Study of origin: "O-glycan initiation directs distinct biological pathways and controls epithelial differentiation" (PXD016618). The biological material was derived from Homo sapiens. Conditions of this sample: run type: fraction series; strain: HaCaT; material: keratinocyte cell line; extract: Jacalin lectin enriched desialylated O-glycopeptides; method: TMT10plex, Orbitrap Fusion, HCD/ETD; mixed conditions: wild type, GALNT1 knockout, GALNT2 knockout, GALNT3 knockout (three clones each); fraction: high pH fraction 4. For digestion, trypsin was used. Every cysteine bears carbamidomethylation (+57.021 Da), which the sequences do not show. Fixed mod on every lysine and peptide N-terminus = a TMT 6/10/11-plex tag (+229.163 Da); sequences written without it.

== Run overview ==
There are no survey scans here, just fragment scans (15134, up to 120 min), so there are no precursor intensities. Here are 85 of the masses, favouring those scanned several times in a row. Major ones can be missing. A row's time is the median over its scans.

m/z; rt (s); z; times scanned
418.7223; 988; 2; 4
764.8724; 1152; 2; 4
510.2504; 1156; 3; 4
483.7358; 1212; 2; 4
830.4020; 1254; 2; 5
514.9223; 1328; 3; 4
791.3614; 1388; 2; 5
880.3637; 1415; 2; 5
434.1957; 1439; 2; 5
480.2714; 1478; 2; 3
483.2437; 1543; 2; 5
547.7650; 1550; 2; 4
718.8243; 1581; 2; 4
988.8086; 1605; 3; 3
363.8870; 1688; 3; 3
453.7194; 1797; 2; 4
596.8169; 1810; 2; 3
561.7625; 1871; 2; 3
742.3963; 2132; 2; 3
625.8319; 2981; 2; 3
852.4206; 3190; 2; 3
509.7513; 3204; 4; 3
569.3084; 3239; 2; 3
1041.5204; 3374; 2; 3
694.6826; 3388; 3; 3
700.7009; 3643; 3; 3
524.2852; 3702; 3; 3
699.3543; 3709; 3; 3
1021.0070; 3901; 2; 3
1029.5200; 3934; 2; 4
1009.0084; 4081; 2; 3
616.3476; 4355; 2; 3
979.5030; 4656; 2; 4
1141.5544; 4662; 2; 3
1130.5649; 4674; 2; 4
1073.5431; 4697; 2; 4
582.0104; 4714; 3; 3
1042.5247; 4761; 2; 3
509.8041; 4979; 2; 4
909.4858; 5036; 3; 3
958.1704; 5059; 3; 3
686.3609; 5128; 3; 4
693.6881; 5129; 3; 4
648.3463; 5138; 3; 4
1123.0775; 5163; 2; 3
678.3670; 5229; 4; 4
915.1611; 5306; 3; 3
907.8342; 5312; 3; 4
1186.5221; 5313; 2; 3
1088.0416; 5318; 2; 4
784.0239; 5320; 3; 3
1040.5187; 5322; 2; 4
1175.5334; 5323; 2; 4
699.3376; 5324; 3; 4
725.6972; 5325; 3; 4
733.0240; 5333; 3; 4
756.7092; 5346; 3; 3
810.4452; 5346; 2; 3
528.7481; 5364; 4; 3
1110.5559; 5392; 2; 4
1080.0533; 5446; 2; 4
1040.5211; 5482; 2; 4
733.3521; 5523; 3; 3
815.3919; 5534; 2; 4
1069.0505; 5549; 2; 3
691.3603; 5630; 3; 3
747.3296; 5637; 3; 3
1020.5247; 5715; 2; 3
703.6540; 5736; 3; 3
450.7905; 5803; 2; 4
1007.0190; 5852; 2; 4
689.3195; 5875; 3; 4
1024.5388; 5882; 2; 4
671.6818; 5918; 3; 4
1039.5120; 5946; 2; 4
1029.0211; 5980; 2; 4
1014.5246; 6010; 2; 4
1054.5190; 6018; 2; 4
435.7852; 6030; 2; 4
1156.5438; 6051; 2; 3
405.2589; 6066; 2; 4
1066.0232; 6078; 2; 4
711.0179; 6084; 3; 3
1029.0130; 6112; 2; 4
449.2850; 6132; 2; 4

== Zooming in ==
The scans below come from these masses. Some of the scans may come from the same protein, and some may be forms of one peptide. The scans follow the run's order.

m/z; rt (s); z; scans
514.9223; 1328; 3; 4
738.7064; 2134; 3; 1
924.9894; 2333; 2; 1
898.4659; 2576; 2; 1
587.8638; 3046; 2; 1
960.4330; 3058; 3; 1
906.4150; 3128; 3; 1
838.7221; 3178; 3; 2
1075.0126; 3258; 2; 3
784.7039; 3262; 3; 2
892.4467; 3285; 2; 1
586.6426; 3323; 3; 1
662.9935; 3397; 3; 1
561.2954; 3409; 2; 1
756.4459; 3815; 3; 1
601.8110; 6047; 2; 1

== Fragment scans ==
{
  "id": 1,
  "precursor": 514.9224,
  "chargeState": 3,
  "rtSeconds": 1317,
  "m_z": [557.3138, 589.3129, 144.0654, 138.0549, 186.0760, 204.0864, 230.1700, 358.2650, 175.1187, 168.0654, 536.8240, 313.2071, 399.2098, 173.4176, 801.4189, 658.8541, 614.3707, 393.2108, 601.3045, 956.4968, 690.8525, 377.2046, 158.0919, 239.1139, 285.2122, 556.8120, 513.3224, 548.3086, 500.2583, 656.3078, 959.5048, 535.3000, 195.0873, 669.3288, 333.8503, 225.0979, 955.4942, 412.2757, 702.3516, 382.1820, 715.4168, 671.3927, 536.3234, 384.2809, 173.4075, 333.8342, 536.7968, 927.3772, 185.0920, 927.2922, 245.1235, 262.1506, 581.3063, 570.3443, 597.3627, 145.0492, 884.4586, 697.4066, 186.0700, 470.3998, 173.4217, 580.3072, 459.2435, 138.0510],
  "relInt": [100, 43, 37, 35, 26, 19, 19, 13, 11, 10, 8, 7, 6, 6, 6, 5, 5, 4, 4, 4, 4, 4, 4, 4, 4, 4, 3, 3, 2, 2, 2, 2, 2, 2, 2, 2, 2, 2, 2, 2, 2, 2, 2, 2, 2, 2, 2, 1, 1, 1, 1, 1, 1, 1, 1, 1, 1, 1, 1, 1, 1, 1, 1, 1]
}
Fragment matches: 138.0549 = oxonium HexNAc fragment, 144.0654 = oxonium HexNAc fragment, 158.0919 = y1-17, 168.0654 = oxonium HexNAc-2H2O, 175.1187 = y1, 186.0760 = oxonium HexNAc-H2O, 204.0864 = oxonium HexNAc, 225.0979 = int. HS, 230.1700 = intact tag, 239.1139 = int. TH, 245.1235 = y2-17, 262.1506 = y2, 377.2046 = b1, 382.1820 = y3-17, 393.2108 = Y0(3+), 399.2098 = y3, 412.2757 = b2-64, 500.2583 = y4, 513.3224 = b3-64, 589.3129 = Y0(2+), 601.3045 = y5, 614.3707 = b4-64, 690.8525 = Y1(2+), 702.3516 = y6, 715.4168 = b5-64, 801.4189 = y7
Possible sequences: {"M[+15.9949]VTTTHSR plus O-linked sugar of composition HexNAc1Hex1 (+365.132 Da), site not determined": "high, 90%"}

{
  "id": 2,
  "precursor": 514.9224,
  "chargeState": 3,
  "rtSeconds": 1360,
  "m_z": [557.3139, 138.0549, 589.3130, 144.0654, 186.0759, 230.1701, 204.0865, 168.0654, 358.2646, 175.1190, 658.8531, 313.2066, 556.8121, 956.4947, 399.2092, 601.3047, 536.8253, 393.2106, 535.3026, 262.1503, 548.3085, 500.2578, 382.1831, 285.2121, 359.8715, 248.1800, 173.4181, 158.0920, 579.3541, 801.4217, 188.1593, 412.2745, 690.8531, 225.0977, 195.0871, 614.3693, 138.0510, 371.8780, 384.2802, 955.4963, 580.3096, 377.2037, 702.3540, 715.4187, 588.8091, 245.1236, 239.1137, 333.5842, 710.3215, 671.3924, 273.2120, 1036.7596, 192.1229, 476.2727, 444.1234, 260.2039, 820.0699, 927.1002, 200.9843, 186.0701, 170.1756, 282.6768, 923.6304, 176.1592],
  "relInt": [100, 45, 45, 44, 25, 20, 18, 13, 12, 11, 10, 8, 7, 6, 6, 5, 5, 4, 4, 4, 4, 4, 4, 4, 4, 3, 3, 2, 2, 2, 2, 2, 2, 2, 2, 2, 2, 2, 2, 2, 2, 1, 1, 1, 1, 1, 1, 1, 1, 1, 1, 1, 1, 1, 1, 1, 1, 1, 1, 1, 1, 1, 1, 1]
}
Fragment matches: 138.0549 = oxonium HexNAc fragment, 144.0654 = oxonium HexNAc fragment, 158.0920 = y1-17, 168.0654 = oxonium HexNAc-2H2O, 175.1190 = y1, 186.0759 = oxonium HexNAc-H2O, 204.0865 = oxonium HexNAc, 225.0977 = int. HS, 230.1701 = intact tag, 239.1137 = int. TH, 245.1236 = y2-17, 262.1503 = y2, 377.2037 = b1, 382.1831 = y3-17, 393.2106 = Y0(3+), 399.2092 = y3, 412.2745 = b2-64, 476.2727 = b2, 500.2578 = y4, 589.3130 = Y0(2+), 601.3047 = y5, 614.3693 = b4-64, 690.8531 = Y1(2+), 702.3540 = y6, 715.4187 = b5-64, 801.4217 = y7
Possible sequences: {"M[+15.9949]VTTTHSR, carrying O-linked sugar of composition HexNAc1Hex1 (+365.132 Da) at an undetermined site": "high, 90%"}

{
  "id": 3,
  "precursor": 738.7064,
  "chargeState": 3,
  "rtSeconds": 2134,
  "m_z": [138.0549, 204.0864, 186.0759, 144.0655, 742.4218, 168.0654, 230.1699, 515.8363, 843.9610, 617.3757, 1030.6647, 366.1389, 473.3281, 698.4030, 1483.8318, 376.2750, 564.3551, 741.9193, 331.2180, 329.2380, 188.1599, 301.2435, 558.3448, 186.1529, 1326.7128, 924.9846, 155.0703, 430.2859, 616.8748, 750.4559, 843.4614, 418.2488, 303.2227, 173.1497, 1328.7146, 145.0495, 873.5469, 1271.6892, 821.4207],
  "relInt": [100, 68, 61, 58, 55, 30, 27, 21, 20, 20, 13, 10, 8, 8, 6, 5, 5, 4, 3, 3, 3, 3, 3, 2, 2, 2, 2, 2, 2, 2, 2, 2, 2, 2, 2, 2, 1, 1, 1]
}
Fragment matches: 138.0549 = oxonium HexNAc fragment, 144.0655 = oxonium HexNAc fragment, 168.0654 = oxonium HexNAc-2H2O, 186.0759 = oxonium HexNAc-H2O, 204.0864 = oxonium HexNAc, 230.1699 = intact tag, 303.2227 = a1, 331.2180 = b1, 366.1389 = oxonium HexHexNAc, 376.2750 = y1, 418.2488 = b2, 564.3551 = y3, 742.4218 = Y0(2+), 750.4559 = y5, 821.4207 = b6, 843.9610 = Y1(2+), 1483.8318 = Y0
Possible sequences: {"TSQSTSVSTK, carrying O-linked sugar of composition HexNAc2Hex2 (+730.264 Da) at an undetermined site": "high, 90%"}

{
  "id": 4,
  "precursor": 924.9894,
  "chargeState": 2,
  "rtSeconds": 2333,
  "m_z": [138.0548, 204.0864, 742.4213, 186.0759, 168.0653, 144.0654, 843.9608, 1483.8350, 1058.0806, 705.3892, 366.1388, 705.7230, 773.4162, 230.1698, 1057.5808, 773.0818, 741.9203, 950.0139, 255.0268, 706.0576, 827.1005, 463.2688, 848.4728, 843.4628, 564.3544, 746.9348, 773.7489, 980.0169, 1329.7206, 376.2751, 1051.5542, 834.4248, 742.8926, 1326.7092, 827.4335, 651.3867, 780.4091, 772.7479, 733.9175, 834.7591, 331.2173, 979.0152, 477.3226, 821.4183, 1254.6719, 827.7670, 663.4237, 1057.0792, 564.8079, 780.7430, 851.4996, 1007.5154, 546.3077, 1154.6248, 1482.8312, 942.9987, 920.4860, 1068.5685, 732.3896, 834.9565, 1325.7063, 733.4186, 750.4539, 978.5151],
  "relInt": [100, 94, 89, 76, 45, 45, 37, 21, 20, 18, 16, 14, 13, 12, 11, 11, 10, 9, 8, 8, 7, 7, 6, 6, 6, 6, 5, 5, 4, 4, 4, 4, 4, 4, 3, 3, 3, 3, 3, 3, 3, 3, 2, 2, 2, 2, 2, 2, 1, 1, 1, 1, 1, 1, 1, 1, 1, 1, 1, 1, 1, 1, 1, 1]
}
Fragment matches: 138.0548 = oxonium HexNAc fragment, 144.0654 = oxonium HexNAc fragment, 168.0653 = oxonium HexNAc-2H2O, 186.0759 = oxonium HexNAc-H2O, 204.0864 = oxonium HexNAc, 230.1698 = intact tag, 331.2173 = b1, 366.1388 = oxonium HexHexNAc, 376.2751 = y1, 477.3226 = y2, 546.3077 = b3, 564.3544 = y3, 663.4237 = y4, 742.4213 = Y0(2+), 750.4539 = y5, 821.4183 = b6, 843.9608 = Y1(2+), 851.4996 = y6, 920.4860 = b7, 1007.5154 = b8, 1483.8350 = Y0
Possible sequences: {"TSQSTSVSTK and O-linked sugar of composition HexNAc1Hex1 (+365.132 Da), position not fixed by the fragments": "high, 90%"}

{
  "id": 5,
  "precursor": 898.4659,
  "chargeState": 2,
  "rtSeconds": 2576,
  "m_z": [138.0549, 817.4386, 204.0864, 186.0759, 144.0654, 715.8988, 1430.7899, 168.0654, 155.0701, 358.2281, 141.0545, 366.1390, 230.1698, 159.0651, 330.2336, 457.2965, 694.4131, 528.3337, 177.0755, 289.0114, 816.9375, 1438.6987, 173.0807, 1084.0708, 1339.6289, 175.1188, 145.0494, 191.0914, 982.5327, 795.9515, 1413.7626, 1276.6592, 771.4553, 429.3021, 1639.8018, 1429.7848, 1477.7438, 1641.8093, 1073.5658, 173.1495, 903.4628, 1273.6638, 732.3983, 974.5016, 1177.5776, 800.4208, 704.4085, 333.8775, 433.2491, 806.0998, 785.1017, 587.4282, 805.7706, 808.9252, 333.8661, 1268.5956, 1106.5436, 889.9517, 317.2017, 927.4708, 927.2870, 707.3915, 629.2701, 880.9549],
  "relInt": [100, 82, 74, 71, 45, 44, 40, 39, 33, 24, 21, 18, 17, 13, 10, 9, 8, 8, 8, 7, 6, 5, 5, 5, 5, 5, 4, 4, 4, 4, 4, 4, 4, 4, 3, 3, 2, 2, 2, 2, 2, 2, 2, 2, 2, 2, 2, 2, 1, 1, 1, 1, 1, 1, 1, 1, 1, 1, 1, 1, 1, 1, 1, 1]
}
Fragment matches: 138.0549 = oxonium HexNAc fragment, 144.0654 = oxonium HexNAc fragment, 168.0654 = oxonium HexNAc-2H2O, 175.1188 = y1, 186.0759 = oxonium HexNAc-H2O, 204.0864 = oxonium HexNAc, 230.1698 = intact tag, 330.2336 = a1, 358.2281 = b1, 366.1390 = oxonium HexHexNAc, 429.3021 = a2, 457.2965 = b2, 528.3337 = b3, 715.8988 = Y0(2+), 771.4553 = b6, 817.4386 = Y1(2+), 903.4628 = y10, 974.5016 = y11, 1073.5658 = y12, 1430.7899 = Y0
Possible sequences: {"QVAGSVGGNTGVR with O-linked sugar of composition HexNAc1Hex1 (+365.132 Da) (unlocalised)": "high, 90%"}

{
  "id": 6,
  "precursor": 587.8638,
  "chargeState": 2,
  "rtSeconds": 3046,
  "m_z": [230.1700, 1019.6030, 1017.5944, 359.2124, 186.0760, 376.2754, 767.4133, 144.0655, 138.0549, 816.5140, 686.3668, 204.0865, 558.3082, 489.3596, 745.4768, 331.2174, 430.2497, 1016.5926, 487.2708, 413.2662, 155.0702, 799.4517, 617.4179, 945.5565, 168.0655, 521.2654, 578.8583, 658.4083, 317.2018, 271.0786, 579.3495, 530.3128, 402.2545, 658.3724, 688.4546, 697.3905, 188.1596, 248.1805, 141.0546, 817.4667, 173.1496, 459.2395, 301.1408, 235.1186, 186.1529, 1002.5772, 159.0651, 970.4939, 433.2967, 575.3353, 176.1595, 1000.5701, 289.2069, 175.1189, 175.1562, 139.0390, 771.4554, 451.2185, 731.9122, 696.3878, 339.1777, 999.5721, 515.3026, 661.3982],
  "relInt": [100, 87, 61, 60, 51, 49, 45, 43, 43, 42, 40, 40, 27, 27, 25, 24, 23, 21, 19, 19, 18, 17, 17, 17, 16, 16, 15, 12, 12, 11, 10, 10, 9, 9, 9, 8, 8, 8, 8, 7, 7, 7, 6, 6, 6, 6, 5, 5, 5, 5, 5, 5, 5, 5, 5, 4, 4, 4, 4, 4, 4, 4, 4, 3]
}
Fragment matches: 230.1700 = intact tag, 331.2174 = a1, 359.2124 = b1, 376.2754 = y1, 402.2545 = a2, 430.2497 = b2, 487.2708 = b3, 489.3596 = y2, 530.3128 = a4, 558.3082 = b4, 578.8583 = parent-18(2+), 579.3495 = parent-17(2+), 617.4179 = y3, 658.3724 = a5, 686.3668 = b5, 688.4546 = y4, 745.4768 = y5, 771.4554 = a6, 799.4517 = b6, 816.5140 = y6
Possible sequences: {"EAGAQLK": "very high, 99%"}

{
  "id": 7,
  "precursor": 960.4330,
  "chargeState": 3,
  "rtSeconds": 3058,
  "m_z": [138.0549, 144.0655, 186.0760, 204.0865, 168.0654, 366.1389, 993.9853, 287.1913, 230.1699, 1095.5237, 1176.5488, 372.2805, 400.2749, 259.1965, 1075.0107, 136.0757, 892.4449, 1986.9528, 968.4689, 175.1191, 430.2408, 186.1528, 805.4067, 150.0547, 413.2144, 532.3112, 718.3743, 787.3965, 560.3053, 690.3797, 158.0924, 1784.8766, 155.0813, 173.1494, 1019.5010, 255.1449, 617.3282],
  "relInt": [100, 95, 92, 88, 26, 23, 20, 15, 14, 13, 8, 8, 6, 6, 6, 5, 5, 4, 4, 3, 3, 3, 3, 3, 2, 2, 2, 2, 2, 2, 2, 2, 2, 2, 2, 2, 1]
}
Fragment matches: 136.0757 = Y immonium, 138.0549 = oxonium HexNAc fragment, 144.0655 = oxonium HexNAc fragment, 155.0813 = int. PG, 158.0924 = y1-17, 168.0654 = oxonium HexNAc-2H2O, 175.1191 = y1, 186.0760 = oxonium HexNAc-H2O, 204.0865 = oxonium HexNAc, 230.1699 = intact tag, 259.1965 = a1, 287.1913 = b1, 366.1389 = oxonium HexHexNAc, 372.2805 = a2, 400.2749 = b2, 413.2144 = y4-17, 430.2408 = y4, 532.3112 = a3, 560.3053 = b3, 617.3282 = b4, 690.3797 = a5, 718.3743 = b5, 787.3965 = b6-18, 805.4067 = b6, 892.4449 = Y0(2+), 968.4689 = b7, 993.9853 = Y1(2+), 1986.9528 = Y1
Possible sequences: {"GICGTSYPTTSPGTR with O-linked sugar of composition HexNAc3Hex3 (+1095.397 Da); the site is not settled": "high, 90%"}

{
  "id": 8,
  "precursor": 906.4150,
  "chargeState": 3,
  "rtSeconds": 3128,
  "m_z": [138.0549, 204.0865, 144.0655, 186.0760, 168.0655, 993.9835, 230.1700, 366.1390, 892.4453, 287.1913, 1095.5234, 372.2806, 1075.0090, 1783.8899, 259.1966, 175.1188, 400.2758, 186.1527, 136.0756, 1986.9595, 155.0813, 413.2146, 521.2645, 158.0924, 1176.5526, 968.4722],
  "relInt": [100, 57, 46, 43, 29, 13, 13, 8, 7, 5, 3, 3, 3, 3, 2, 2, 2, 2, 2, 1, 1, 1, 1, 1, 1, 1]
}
Fragment matches: nothing assigned
Possible sequences: unassigned

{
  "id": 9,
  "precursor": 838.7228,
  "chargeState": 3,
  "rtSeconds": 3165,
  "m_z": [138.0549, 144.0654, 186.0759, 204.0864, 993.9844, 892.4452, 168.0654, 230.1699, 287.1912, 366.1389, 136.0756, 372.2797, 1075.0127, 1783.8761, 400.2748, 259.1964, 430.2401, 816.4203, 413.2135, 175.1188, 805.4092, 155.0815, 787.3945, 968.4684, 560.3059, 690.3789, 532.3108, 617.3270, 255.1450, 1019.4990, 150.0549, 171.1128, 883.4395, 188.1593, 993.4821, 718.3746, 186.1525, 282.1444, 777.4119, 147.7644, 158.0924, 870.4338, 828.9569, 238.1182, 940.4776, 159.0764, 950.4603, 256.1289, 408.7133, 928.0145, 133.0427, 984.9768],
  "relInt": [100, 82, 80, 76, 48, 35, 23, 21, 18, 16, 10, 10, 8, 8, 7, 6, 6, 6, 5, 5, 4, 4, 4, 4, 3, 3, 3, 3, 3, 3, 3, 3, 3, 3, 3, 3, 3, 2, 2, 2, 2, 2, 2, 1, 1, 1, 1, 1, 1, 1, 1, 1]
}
Fragment matches: 133.0427 = C(cam) immonium, 136.0756 = Y immonium, 138.0549 = oxonium HexNAc fragment, 144.0654 = oxonium HexNAc fragment, 155.0815 = int. PG, 158.0924 = y1-17, 159.0764 = int. GT, 168.0654 = oxonium HexNAc-2H2O, 175.1188 = y1, 186.0759 = oxonium HexNAc-H2O, 204.0864 = oxonium HexNAc, 230.1699 = intact tag, 238.1182 = int. PGT-18, 256.1289 = int. PGT, 259.1964 = a1, 287.1912 = b1, 366.1389 = oxonium HexHexNAc, 372.2797 = a2, 400.2748 = b2, 408.7133 = y8(2+), 413.2135 = y4-17, 430.2401 = y4, 532.3108 = a3, 560.3059 = b3, 617.3270 = b4, 690.3789 = a5, 718.3746 = b5, 777.4119 = a6, 787.3945 = b6-18, 805.4092 = b6, 816.4203 = y8, 892.4452 = Y0(2+), 940.4776 = a7, 950.4603 = b7-18, 968.4684 = b7, 993.9844 = Y1(2+), 1783.8761 = Y0
Possible sequences: {"GICGTSYPTTSPGTR with O-linked sugar of composition HexNAc2Hex2 (+730.264 Da); the site is not settled": "high, 90%"}

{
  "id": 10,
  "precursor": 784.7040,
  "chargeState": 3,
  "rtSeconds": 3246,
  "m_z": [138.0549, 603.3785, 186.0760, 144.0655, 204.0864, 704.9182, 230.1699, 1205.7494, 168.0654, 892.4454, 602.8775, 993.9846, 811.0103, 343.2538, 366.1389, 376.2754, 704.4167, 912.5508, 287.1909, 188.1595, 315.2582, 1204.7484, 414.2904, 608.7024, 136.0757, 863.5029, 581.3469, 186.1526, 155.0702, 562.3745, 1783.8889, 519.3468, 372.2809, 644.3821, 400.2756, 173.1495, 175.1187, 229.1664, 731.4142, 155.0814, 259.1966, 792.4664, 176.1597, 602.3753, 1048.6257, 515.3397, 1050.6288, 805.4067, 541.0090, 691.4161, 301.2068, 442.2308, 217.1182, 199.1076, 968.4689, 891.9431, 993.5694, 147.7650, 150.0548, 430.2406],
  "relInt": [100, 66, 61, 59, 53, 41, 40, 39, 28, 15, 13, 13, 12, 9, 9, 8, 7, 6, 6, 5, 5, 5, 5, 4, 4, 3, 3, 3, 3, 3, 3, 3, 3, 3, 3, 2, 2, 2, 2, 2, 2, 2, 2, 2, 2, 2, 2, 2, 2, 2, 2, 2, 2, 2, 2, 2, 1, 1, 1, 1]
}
Fragment matches: 136.0757 = Y immonium, 138.0549 = oxonium HexNAc fragment, 144.0655 = oxonium HexNAc fragment, 155.0814 = int. PG, 168.0654 = oxonium HexNAc-2H2O, 175.1187 = y1, 186.0760 = oxonium HexNAc-H2O, 199.1076 = int. PT, 204.0864 = oxonium HexNAc, 230.1699 = intact tag, 259.1966 = a1, 287.1909 = b1, 366.1389 = oxonium HexHexNAc, 372.2809 = a2, 400.2756 = b2, 430.2406 = y4, 805.4067 = b6, 892.4454 = Y0(2+), 968.4689 = b7, 993.9846 = Y1(2+), 1783.8889 = Y0
Possible sequences: {"GICGTSYPTTSPGTR + O-linked sugar of composition HexNAc2Hex1 (+568.212 Da) (site open)": "high, 90%"}

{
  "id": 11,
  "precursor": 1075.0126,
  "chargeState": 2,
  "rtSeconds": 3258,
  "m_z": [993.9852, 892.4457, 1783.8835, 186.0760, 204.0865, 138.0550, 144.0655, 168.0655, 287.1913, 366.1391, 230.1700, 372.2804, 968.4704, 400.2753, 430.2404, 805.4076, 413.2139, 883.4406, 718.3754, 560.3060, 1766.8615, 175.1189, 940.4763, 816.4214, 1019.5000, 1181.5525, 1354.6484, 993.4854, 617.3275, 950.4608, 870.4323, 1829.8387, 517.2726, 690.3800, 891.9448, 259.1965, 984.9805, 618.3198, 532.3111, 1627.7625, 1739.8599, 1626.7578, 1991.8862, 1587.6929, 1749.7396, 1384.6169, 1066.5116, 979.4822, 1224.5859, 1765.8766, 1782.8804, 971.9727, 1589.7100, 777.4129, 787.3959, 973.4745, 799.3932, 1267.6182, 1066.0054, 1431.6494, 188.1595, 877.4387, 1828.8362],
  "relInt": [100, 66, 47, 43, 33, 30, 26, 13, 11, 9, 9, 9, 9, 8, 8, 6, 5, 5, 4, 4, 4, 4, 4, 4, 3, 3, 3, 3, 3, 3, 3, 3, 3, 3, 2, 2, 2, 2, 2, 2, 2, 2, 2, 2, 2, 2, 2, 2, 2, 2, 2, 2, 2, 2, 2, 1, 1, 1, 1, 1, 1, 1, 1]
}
Fragment matches: 138.0550 = oxonium HexNAc fragment, 144.0655 = oxonium HexNAc fragment, 168.0655 = oxonium HexNAc-2H2O, 175.1189 = y1, 186.0760 = oxonium HexNAc-H2O, 204.0865 = oxonium HexNAc, 230.1700 = intact tag, 259.1965 = a1, 287.1913 = b1, 366.1391 = oxonium HexHexNAc, 372.2804 = a2, 400.2753 = b2, 413.2139 = y4-17, 430.2404 = y4, 517.2726 = y5, 532.3111 = a3, 560.3060 = b3, 617.3275 = b4, 618.3198 = y6, 690.3800 = a5, 718.3754 = b5, 777.4129 = a6, 787.3959 = b6-18, 799.3932 = y8-17, 805.4076 = b6, 816.4214 = y8, 892.4457 = Y0(2+), 940.4763 = a7, 950.4608 = b7-18, 968.4704 = b7, 979.4822 = y9, 993.9852 = Y1(2+), 1066.5116 = y10, 1224.5859 = y12, 1267.6182 = b10, 1354.6484 = b11, 1384.6169 = y13, 1783.8835 = Y0
Possible sequences: {"GICGTSYPTTSPGTR and O-linked sugar of composition HexNAc1Hex1 (+365.132 Da), position not fixed by the fragments": "high, 90%"}

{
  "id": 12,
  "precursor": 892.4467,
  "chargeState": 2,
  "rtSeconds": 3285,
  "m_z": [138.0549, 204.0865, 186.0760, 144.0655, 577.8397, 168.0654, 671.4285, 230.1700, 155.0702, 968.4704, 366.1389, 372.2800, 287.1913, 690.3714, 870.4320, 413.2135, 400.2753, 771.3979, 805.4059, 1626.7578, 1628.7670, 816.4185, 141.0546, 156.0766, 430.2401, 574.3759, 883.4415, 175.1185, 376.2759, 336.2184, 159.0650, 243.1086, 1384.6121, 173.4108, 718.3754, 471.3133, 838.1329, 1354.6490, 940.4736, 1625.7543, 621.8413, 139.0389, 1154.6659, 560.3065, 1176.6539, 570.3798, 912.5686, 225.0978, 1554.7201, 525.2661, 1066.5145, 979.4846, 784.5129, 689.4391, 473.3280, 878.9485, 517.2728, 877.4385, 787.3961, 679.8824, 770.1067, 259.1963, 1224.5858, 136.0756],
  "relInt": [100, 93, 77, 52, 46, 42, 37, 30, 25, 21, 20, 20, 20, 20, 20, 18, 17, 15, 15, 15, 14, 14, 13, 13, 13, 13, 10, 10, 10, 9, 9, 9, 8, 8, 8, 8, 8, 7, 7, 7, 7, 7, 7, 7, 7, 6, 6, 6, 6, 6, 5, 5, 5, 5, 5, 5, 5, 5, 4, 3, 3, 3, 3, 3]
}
Fragment matches: 136.0756 = Y immonium, 175.1185 = y1, 230.1700 = intact tag, 259.1963 = a1, 287.1913 = b1, 372.2800 = a2, 400.2753 = b2, 413.2135 = y4-17, 430.2401 = y4, 517.2728 = y5, 560.3065 = b3, 718.3754 = b5, 787.3961 = b6-18, 805.4059 = b6, 816.4185 = y8, 883.4415 = parent-18(2+), 940.4736 = a7, 968.4704 = b7, 979.4846 = y9, 1066.5145 = y10, 1224.5858 = y12, 1354.6490 = b11, 1384.6121 = y13
Possible sequences: {"GICGTSYPTTSPGTR": "very high, 99%"}

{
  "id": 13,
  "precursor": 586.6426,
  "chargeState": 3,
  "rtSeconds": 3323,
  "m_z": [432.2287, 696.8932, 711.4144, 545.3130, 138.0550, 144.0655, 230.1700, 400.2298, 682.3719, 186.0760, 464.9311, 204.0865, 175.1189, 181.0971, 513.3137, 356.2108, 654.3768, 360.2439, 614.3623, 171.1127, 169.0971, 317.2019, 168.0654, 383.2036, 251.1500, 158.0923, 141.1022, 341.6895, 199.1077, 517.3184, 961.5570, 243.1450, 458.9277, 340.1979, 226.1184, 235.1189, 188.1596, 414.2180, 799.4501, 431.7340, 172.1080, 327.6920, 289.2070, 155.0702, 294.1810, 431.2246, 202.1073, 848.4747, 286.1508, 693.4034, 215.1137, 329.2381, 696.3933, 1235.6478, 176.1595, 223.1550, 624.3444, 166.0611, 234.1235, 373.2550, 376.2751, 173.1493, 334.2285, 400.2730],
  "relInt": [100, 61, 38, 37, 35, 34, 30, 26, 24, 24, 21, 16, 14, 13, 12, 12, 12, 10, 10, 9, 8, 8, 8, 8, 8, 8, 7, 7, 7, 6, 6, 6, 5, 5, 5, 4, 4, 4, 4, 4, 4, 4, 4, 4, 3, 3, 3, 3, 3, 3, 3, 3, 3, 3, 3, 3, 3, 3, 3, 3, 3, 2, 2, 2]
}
Fragment matches: 138.0550 = oxonium HexNAc fragment, 141.1022 = int. PA-28, 144.0655 = oxonium HexNAc fragment, 158.0923 = y1-17, 168.0654 = oxonium HexNAc-2H2O, 169.0971 = int. PA, 171.1127 = int. PT-28, 175.1189 = y1, 181.0971 = int. PT-18, 186.0760 = oxonium HexNAc-H2O, 199.1077 = int. PT, 204.0865 = oxonium HexNAc, 215.1137 = y2-17, 223.1550 = int. LH-28, 226.1184 = int. PAG, 230.1700 = intact tag, 235.1189 = int. HP, 251.1500 = int. LH, 286.1508 = y3-17, 289.2070 = a1, 317.2019 = b1, 341.6895 = b4(2+), 356.2108 = y7(2+), 383.2036 = y4-17, 400.2298 = y4, 414.2180 = b2-18, 431.7340 = b6-18(2+), 432.2287 = b2, 464.9311 = Y0(3+), 513.3137 = y5, 517.3184 = a3, 545.3130 = b3, 614.3623 = y6, 654.3768 = a4, 682.3719 = b4, 693.4034 = y7-18, 696.8932 = Y0(2+), 711.4144 = y7, 848.4747 = y8, 961.5570 = y9
Possible sequences: {"SDLHPTLPAGR plus O-linked sugar of composition HexNAc1Hex1 (+365.132 Da), site not determined": "high, 90%"}

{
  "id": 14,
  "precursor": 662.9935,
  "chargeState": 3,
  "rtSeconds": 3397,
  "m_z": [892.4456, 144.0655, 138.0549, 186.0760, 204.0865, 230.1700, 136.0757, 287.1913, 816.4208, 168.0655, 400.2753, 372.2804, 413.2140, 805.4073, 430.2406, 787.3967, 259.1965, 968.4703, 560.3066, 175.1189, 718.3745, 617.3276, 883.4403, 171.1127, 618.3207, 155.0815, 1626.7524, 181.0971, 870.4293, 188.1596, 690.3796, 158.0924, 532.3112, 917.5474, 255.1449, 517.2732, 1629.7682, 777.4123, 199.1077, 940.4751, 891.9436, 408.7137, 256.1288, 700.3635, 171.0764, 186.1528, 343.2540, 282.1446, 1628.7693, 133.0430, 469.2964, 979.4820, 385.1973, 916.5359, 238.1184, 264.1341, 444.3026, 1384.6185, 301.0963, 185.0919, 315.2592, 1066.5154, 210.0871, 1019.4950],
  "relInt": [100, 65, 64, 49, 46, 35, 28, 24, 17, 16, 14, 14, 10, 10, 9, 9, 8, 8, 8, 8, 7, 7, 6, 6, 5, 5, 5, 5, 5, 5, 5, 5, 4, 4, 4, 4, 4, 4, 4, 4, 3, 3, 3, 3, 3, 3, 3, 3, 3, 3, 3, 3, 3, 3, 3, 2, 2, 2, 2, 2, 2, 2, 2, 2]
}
Fragment matches: 133.0430 = C(cam) immonium, 136.0757 = Y immonium, 138.0549 = oxonium HexNAc fragment, 144.0655 = oxonium HexNAc fragment, 155.0815 = int. PG, 158.0924 = y1-17, 168.0655 = oxonium HexNAc-2H2O, 171.1127 = int. PT-28, 175.1189 = y1, 181.0971 = int. PT-18, 185.0919 = int. SP, 186.0760 = oxonium HexNAc-H2O, 199.1077 = int. PT, 204.0865 = oxonium HexNAc, 230.1700 = intact tag, 238.1184 = int. PGT-18, 256.1288 = int. PGT, 259.1965 = a1, 287.1913 = b1, 372.2804 = a2, 400.2753 = b2, 408.7137 = y8(2+), 413.2140 = y4-17, 430.2406 = y4, 517.2732 = y5, 532.3112 = a3, 560.3066 = b3, 617.3276 = b4, 618.3207 = y6, 690.3796 = a5, 700.3635 = b5-18, 718.3745 = b5, 777.4123 = a6, 787.3967 = b6-18, 805.4073 = b6, 816.4208 = y8, 892.4456 = Y0(2+), 940.4751 = a7, 968.4703 = b7, 979.4820 = y9, 1066.5154 = y10, 1384.6185 = y13
Possible sequences: {"GICGTSYPTTSPGTR and O-linked sugar of composition HexNAc1 (+203.079 Da), position not fixed by the fragments": "high, 90%"}

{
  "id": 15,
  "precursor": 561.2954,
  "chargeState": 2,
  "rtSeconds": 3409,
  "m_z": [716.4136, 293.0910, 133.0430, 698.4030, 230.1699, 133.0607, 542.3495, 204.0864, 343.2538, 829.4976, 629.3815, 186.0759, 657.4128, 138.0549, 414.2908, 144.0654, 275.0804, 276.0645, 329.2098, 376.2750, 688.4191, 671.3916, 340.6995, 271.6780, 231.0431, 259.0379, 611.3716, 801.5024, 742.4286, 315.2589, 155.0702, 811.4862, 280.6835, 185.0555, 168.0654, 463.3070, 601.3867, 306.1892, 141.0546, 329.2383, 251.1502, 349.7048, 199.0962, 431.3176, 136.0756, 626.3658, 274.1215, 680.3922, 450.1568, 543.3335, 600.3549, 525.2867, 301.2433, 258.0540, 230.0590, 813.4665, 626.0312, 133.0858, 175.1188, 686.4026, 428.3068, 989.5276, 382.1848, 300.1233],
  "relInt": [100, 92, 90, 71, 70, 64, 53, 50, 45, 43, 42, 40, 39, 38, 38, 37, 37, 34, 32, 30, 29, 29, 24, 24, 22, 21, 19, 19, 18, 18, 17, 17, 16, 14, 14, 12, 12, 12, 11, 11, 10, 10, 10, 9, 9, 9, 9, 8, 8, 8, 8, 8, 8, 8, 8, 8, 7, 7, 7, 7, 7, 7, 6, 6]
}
Fragment matches: 133.0430 = C(cam) immonium, 133.0607 = y1, 230.1699 = intact tag, 274.1215 = int. LC, 275.0804 = y2-18, 276.0645 = y2-17, 293.0910 = y2, 315.2589 = a1, 343.2538 = b1, 414.2908 = b2, 542.3495 = b3, 601.3867 = a4, 611.3716 = b4-18, 629.3815 = b4, 688.4191 = a5, 698.4030 = b5-18, 716.4136 = b5, 801.5024 = a6, 811.4862 = b6-18, 829.4976 = b6, 989.5276 = b7
Possible sequences: {"IAQSSLCN": "very high, 99%"}

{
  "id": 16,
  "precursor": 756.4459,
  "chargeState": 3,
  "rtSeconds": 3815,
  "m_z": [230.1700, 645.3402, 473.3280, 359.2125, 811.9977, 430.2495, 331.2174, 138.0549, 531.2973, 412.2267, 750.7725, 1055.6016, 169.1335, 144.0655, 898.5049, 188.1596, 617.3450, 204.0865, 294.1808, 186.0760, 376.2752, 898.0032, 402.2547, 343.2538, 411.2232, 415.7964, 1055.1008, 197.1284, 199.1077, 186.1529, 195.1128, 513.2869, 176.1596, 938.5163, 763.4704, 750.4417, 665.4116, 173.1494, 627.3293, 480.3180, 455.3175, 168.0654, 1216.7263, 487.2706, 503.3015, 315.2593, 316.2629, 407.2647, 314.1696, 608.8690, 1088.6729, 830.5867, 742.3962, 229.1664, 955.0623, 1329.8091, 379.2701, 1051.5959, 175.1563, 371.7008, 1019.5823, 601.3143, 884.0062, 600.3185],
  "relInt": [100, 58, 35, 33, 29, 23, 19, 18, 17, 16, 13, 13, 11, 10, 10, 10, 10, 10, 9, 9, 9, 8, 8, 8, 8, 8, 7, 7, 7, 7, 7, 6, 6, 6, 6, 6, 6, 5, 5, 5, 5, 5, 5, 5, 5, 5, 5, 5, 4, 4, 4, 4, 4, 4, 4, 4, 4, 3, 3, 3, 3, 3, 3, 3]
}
Fragment matches: 169.1335 = int. PV-28, 195.1128 = int. PP, 197.1284 = int. PV, 230.1700 = intact tag, 294.1808 = int. PPV, 331.2174 = a1, 359.2125 = b1, 376.2752 = y1, 402.2547 = a2, 407.2647 = int. PPVI, 415.7964 = y3(2+), 430.2495 = b2, 455.3175 = y2-18, 473.3280 = y2, 480.3180 = y4(2+), 503.3015 = a3, 513.2869 = b3-18, 531.2973 = b3, 608.8690 = y6(2+), 617.3450 = a4, 627.3293 = b4-18, 645.3402 = b4, 665.4116 = y7(2+), 742.3962 = b5, 750.4417 = parent-18(3+), 750.7725 = parent-17(3+), 763.4704 = y9(2+), 811.9977 = y10(2+), 830.5867 = y3, 898.0032 = b12(2+), 898.5049 = b12(2+) 13C, 938.5163 = b7, 955.0623 = y13(2+), 1051.5959 = b8, 1088.6729 = y5, 1216.7263 = y6, 1329.8091 = y7
Possible sequences: {"EATNPPVIQEEKPK": "very high, 99%"}

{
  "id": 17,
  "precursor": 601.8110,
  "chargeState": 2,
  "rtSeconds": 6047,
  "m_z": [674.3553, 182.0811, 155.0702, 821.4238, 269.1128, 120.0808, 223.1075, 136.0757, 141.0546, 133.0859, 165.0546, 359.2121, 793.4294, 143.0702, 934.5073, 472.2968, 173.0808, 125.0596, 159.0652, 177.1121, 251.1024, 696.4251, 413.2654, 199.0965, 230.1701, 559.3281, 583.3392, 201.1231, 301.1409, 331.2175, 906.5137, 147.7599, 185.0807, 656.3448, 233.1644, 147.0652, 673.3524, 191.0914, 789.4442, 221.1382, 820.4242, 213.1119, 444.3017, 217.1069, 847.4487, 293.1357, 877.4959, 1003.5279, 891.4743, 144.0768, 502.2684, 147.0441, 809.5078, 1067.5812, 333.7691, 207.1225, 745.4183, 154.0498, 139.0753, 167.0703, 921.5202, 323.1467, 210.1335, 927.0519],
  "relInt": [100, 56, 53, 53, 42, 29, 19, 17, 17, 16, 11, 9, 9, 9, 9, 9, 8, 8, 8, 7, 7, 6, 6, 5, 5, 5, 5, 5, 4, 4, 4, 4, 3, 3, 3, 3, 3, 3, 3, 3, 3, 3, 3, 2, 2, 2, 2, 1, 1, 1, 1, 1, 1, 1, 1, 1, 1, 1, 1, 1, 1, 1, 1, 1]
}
Fragment matches: 120.0808 = F immonium, 136.0757 = Y immonium, 182.0811 = y1, 201.1231 = int. LS, 230.1701 = intact tag, 251.1024 = y2-18, 269.1128 = y2, 331.2175 = a1, 359.2121 = b1, 444.3017 = a2, 472.2968 = b2, 559.3281 = b3, 656.3448 = b4-18, 674.3553 = b4, 793.4294 = a5, 821.4238 = b5, 906.5137 = a6, 934.5073 = b6, 1003.5279 = b7-18
Possible sequences: {"ELSDFISY": "very high, 99%"}

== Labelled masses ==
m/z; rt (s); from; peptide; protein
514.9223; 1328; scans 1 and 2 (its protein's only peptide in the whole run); M[+15.9949]VTTTHSR with O-linked sugar of composition HexNAc1Hex1 (+365.132 Da) (unlocalised); DSE (rests on one peptide)
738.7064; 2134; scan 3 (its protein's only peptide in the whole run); TSQSTSVSTK + O-linked sugar of composition HexNAc2Hex2 (+730.264 Da) (site open); DCBLD1 (rests on one peptide)
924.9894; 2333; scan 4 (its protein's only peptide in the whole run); TSQSTSVSTK with O-linked sugar of composition HexNAc1Hex1 (+365.132 Da) (unlocalised); DCBLD1 (rests on one peptide)
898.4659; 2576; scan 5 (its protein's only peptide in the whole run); QVAGSVGGNTGVR with O-linked sugar of composition HexNAc1Hex1 (+365.132 Da) (unlocalised); TMEM132A (rests on one peptide)
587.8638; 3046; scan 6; EAGAQLK; SCGB1A1
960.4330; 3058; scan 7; GICGTSYPTTSPGTR, carrying O-linked sugar of composition HexNAc3Hex3 (+1095.397 Da) at an undetermined site; DSG3
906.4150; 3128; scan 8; unknown; -
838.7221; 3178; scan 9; GICGTSYPTTSPGTR plus O-linked sugar of composition HexNAc2Hex2 (+730.264 Da), site not determined; DSG3
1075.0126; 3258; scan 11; GICGTSYPTTSPGTR and O-linked sugar of composition HexNAc1Hex1 (+365.132 Da), position not fixed by the fragments; DSG3
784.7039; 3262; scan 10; GICGTSYPTTSPGTR plus O-linked sugar of composition HexNAc2Hex1 (+568.212 Da), site not determined; DSG3
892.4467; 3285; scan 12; GICGTSYPTTSPGTR; DSG3
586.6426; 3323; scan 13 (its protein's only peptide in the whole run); SDLHPTLPAGR plus O-linked sugar of composition HexNAc1Hex1 (+365.132 Da), site not determined; TMEM30A (rests on one peptide)
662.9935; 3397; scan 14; GICGTSYPTTSPGTR + O-linked sugar of composition HexNAc1 (+203.079 Da) (site open); DSG3
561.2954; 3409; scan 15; IAQSSLCN; SCGB1A1
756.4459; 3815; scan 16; EATNPPVIQEEKPK; PDIA3
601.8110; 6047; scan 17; ELSDFISY; PDIA3

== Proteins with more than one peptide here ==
- Scans 6 and 15: 2 peptides of Uteroglobin (SCGB1A1, P11684). These scans cover residues 57-63 and 84-91 of its 91 residues.
- Scans 16 and 17: 2 peptides of Protein disulfide-isomerase A3 (PDIA3, P30101). These scans cover residues 472-479 and 483-496 of its 505 residues.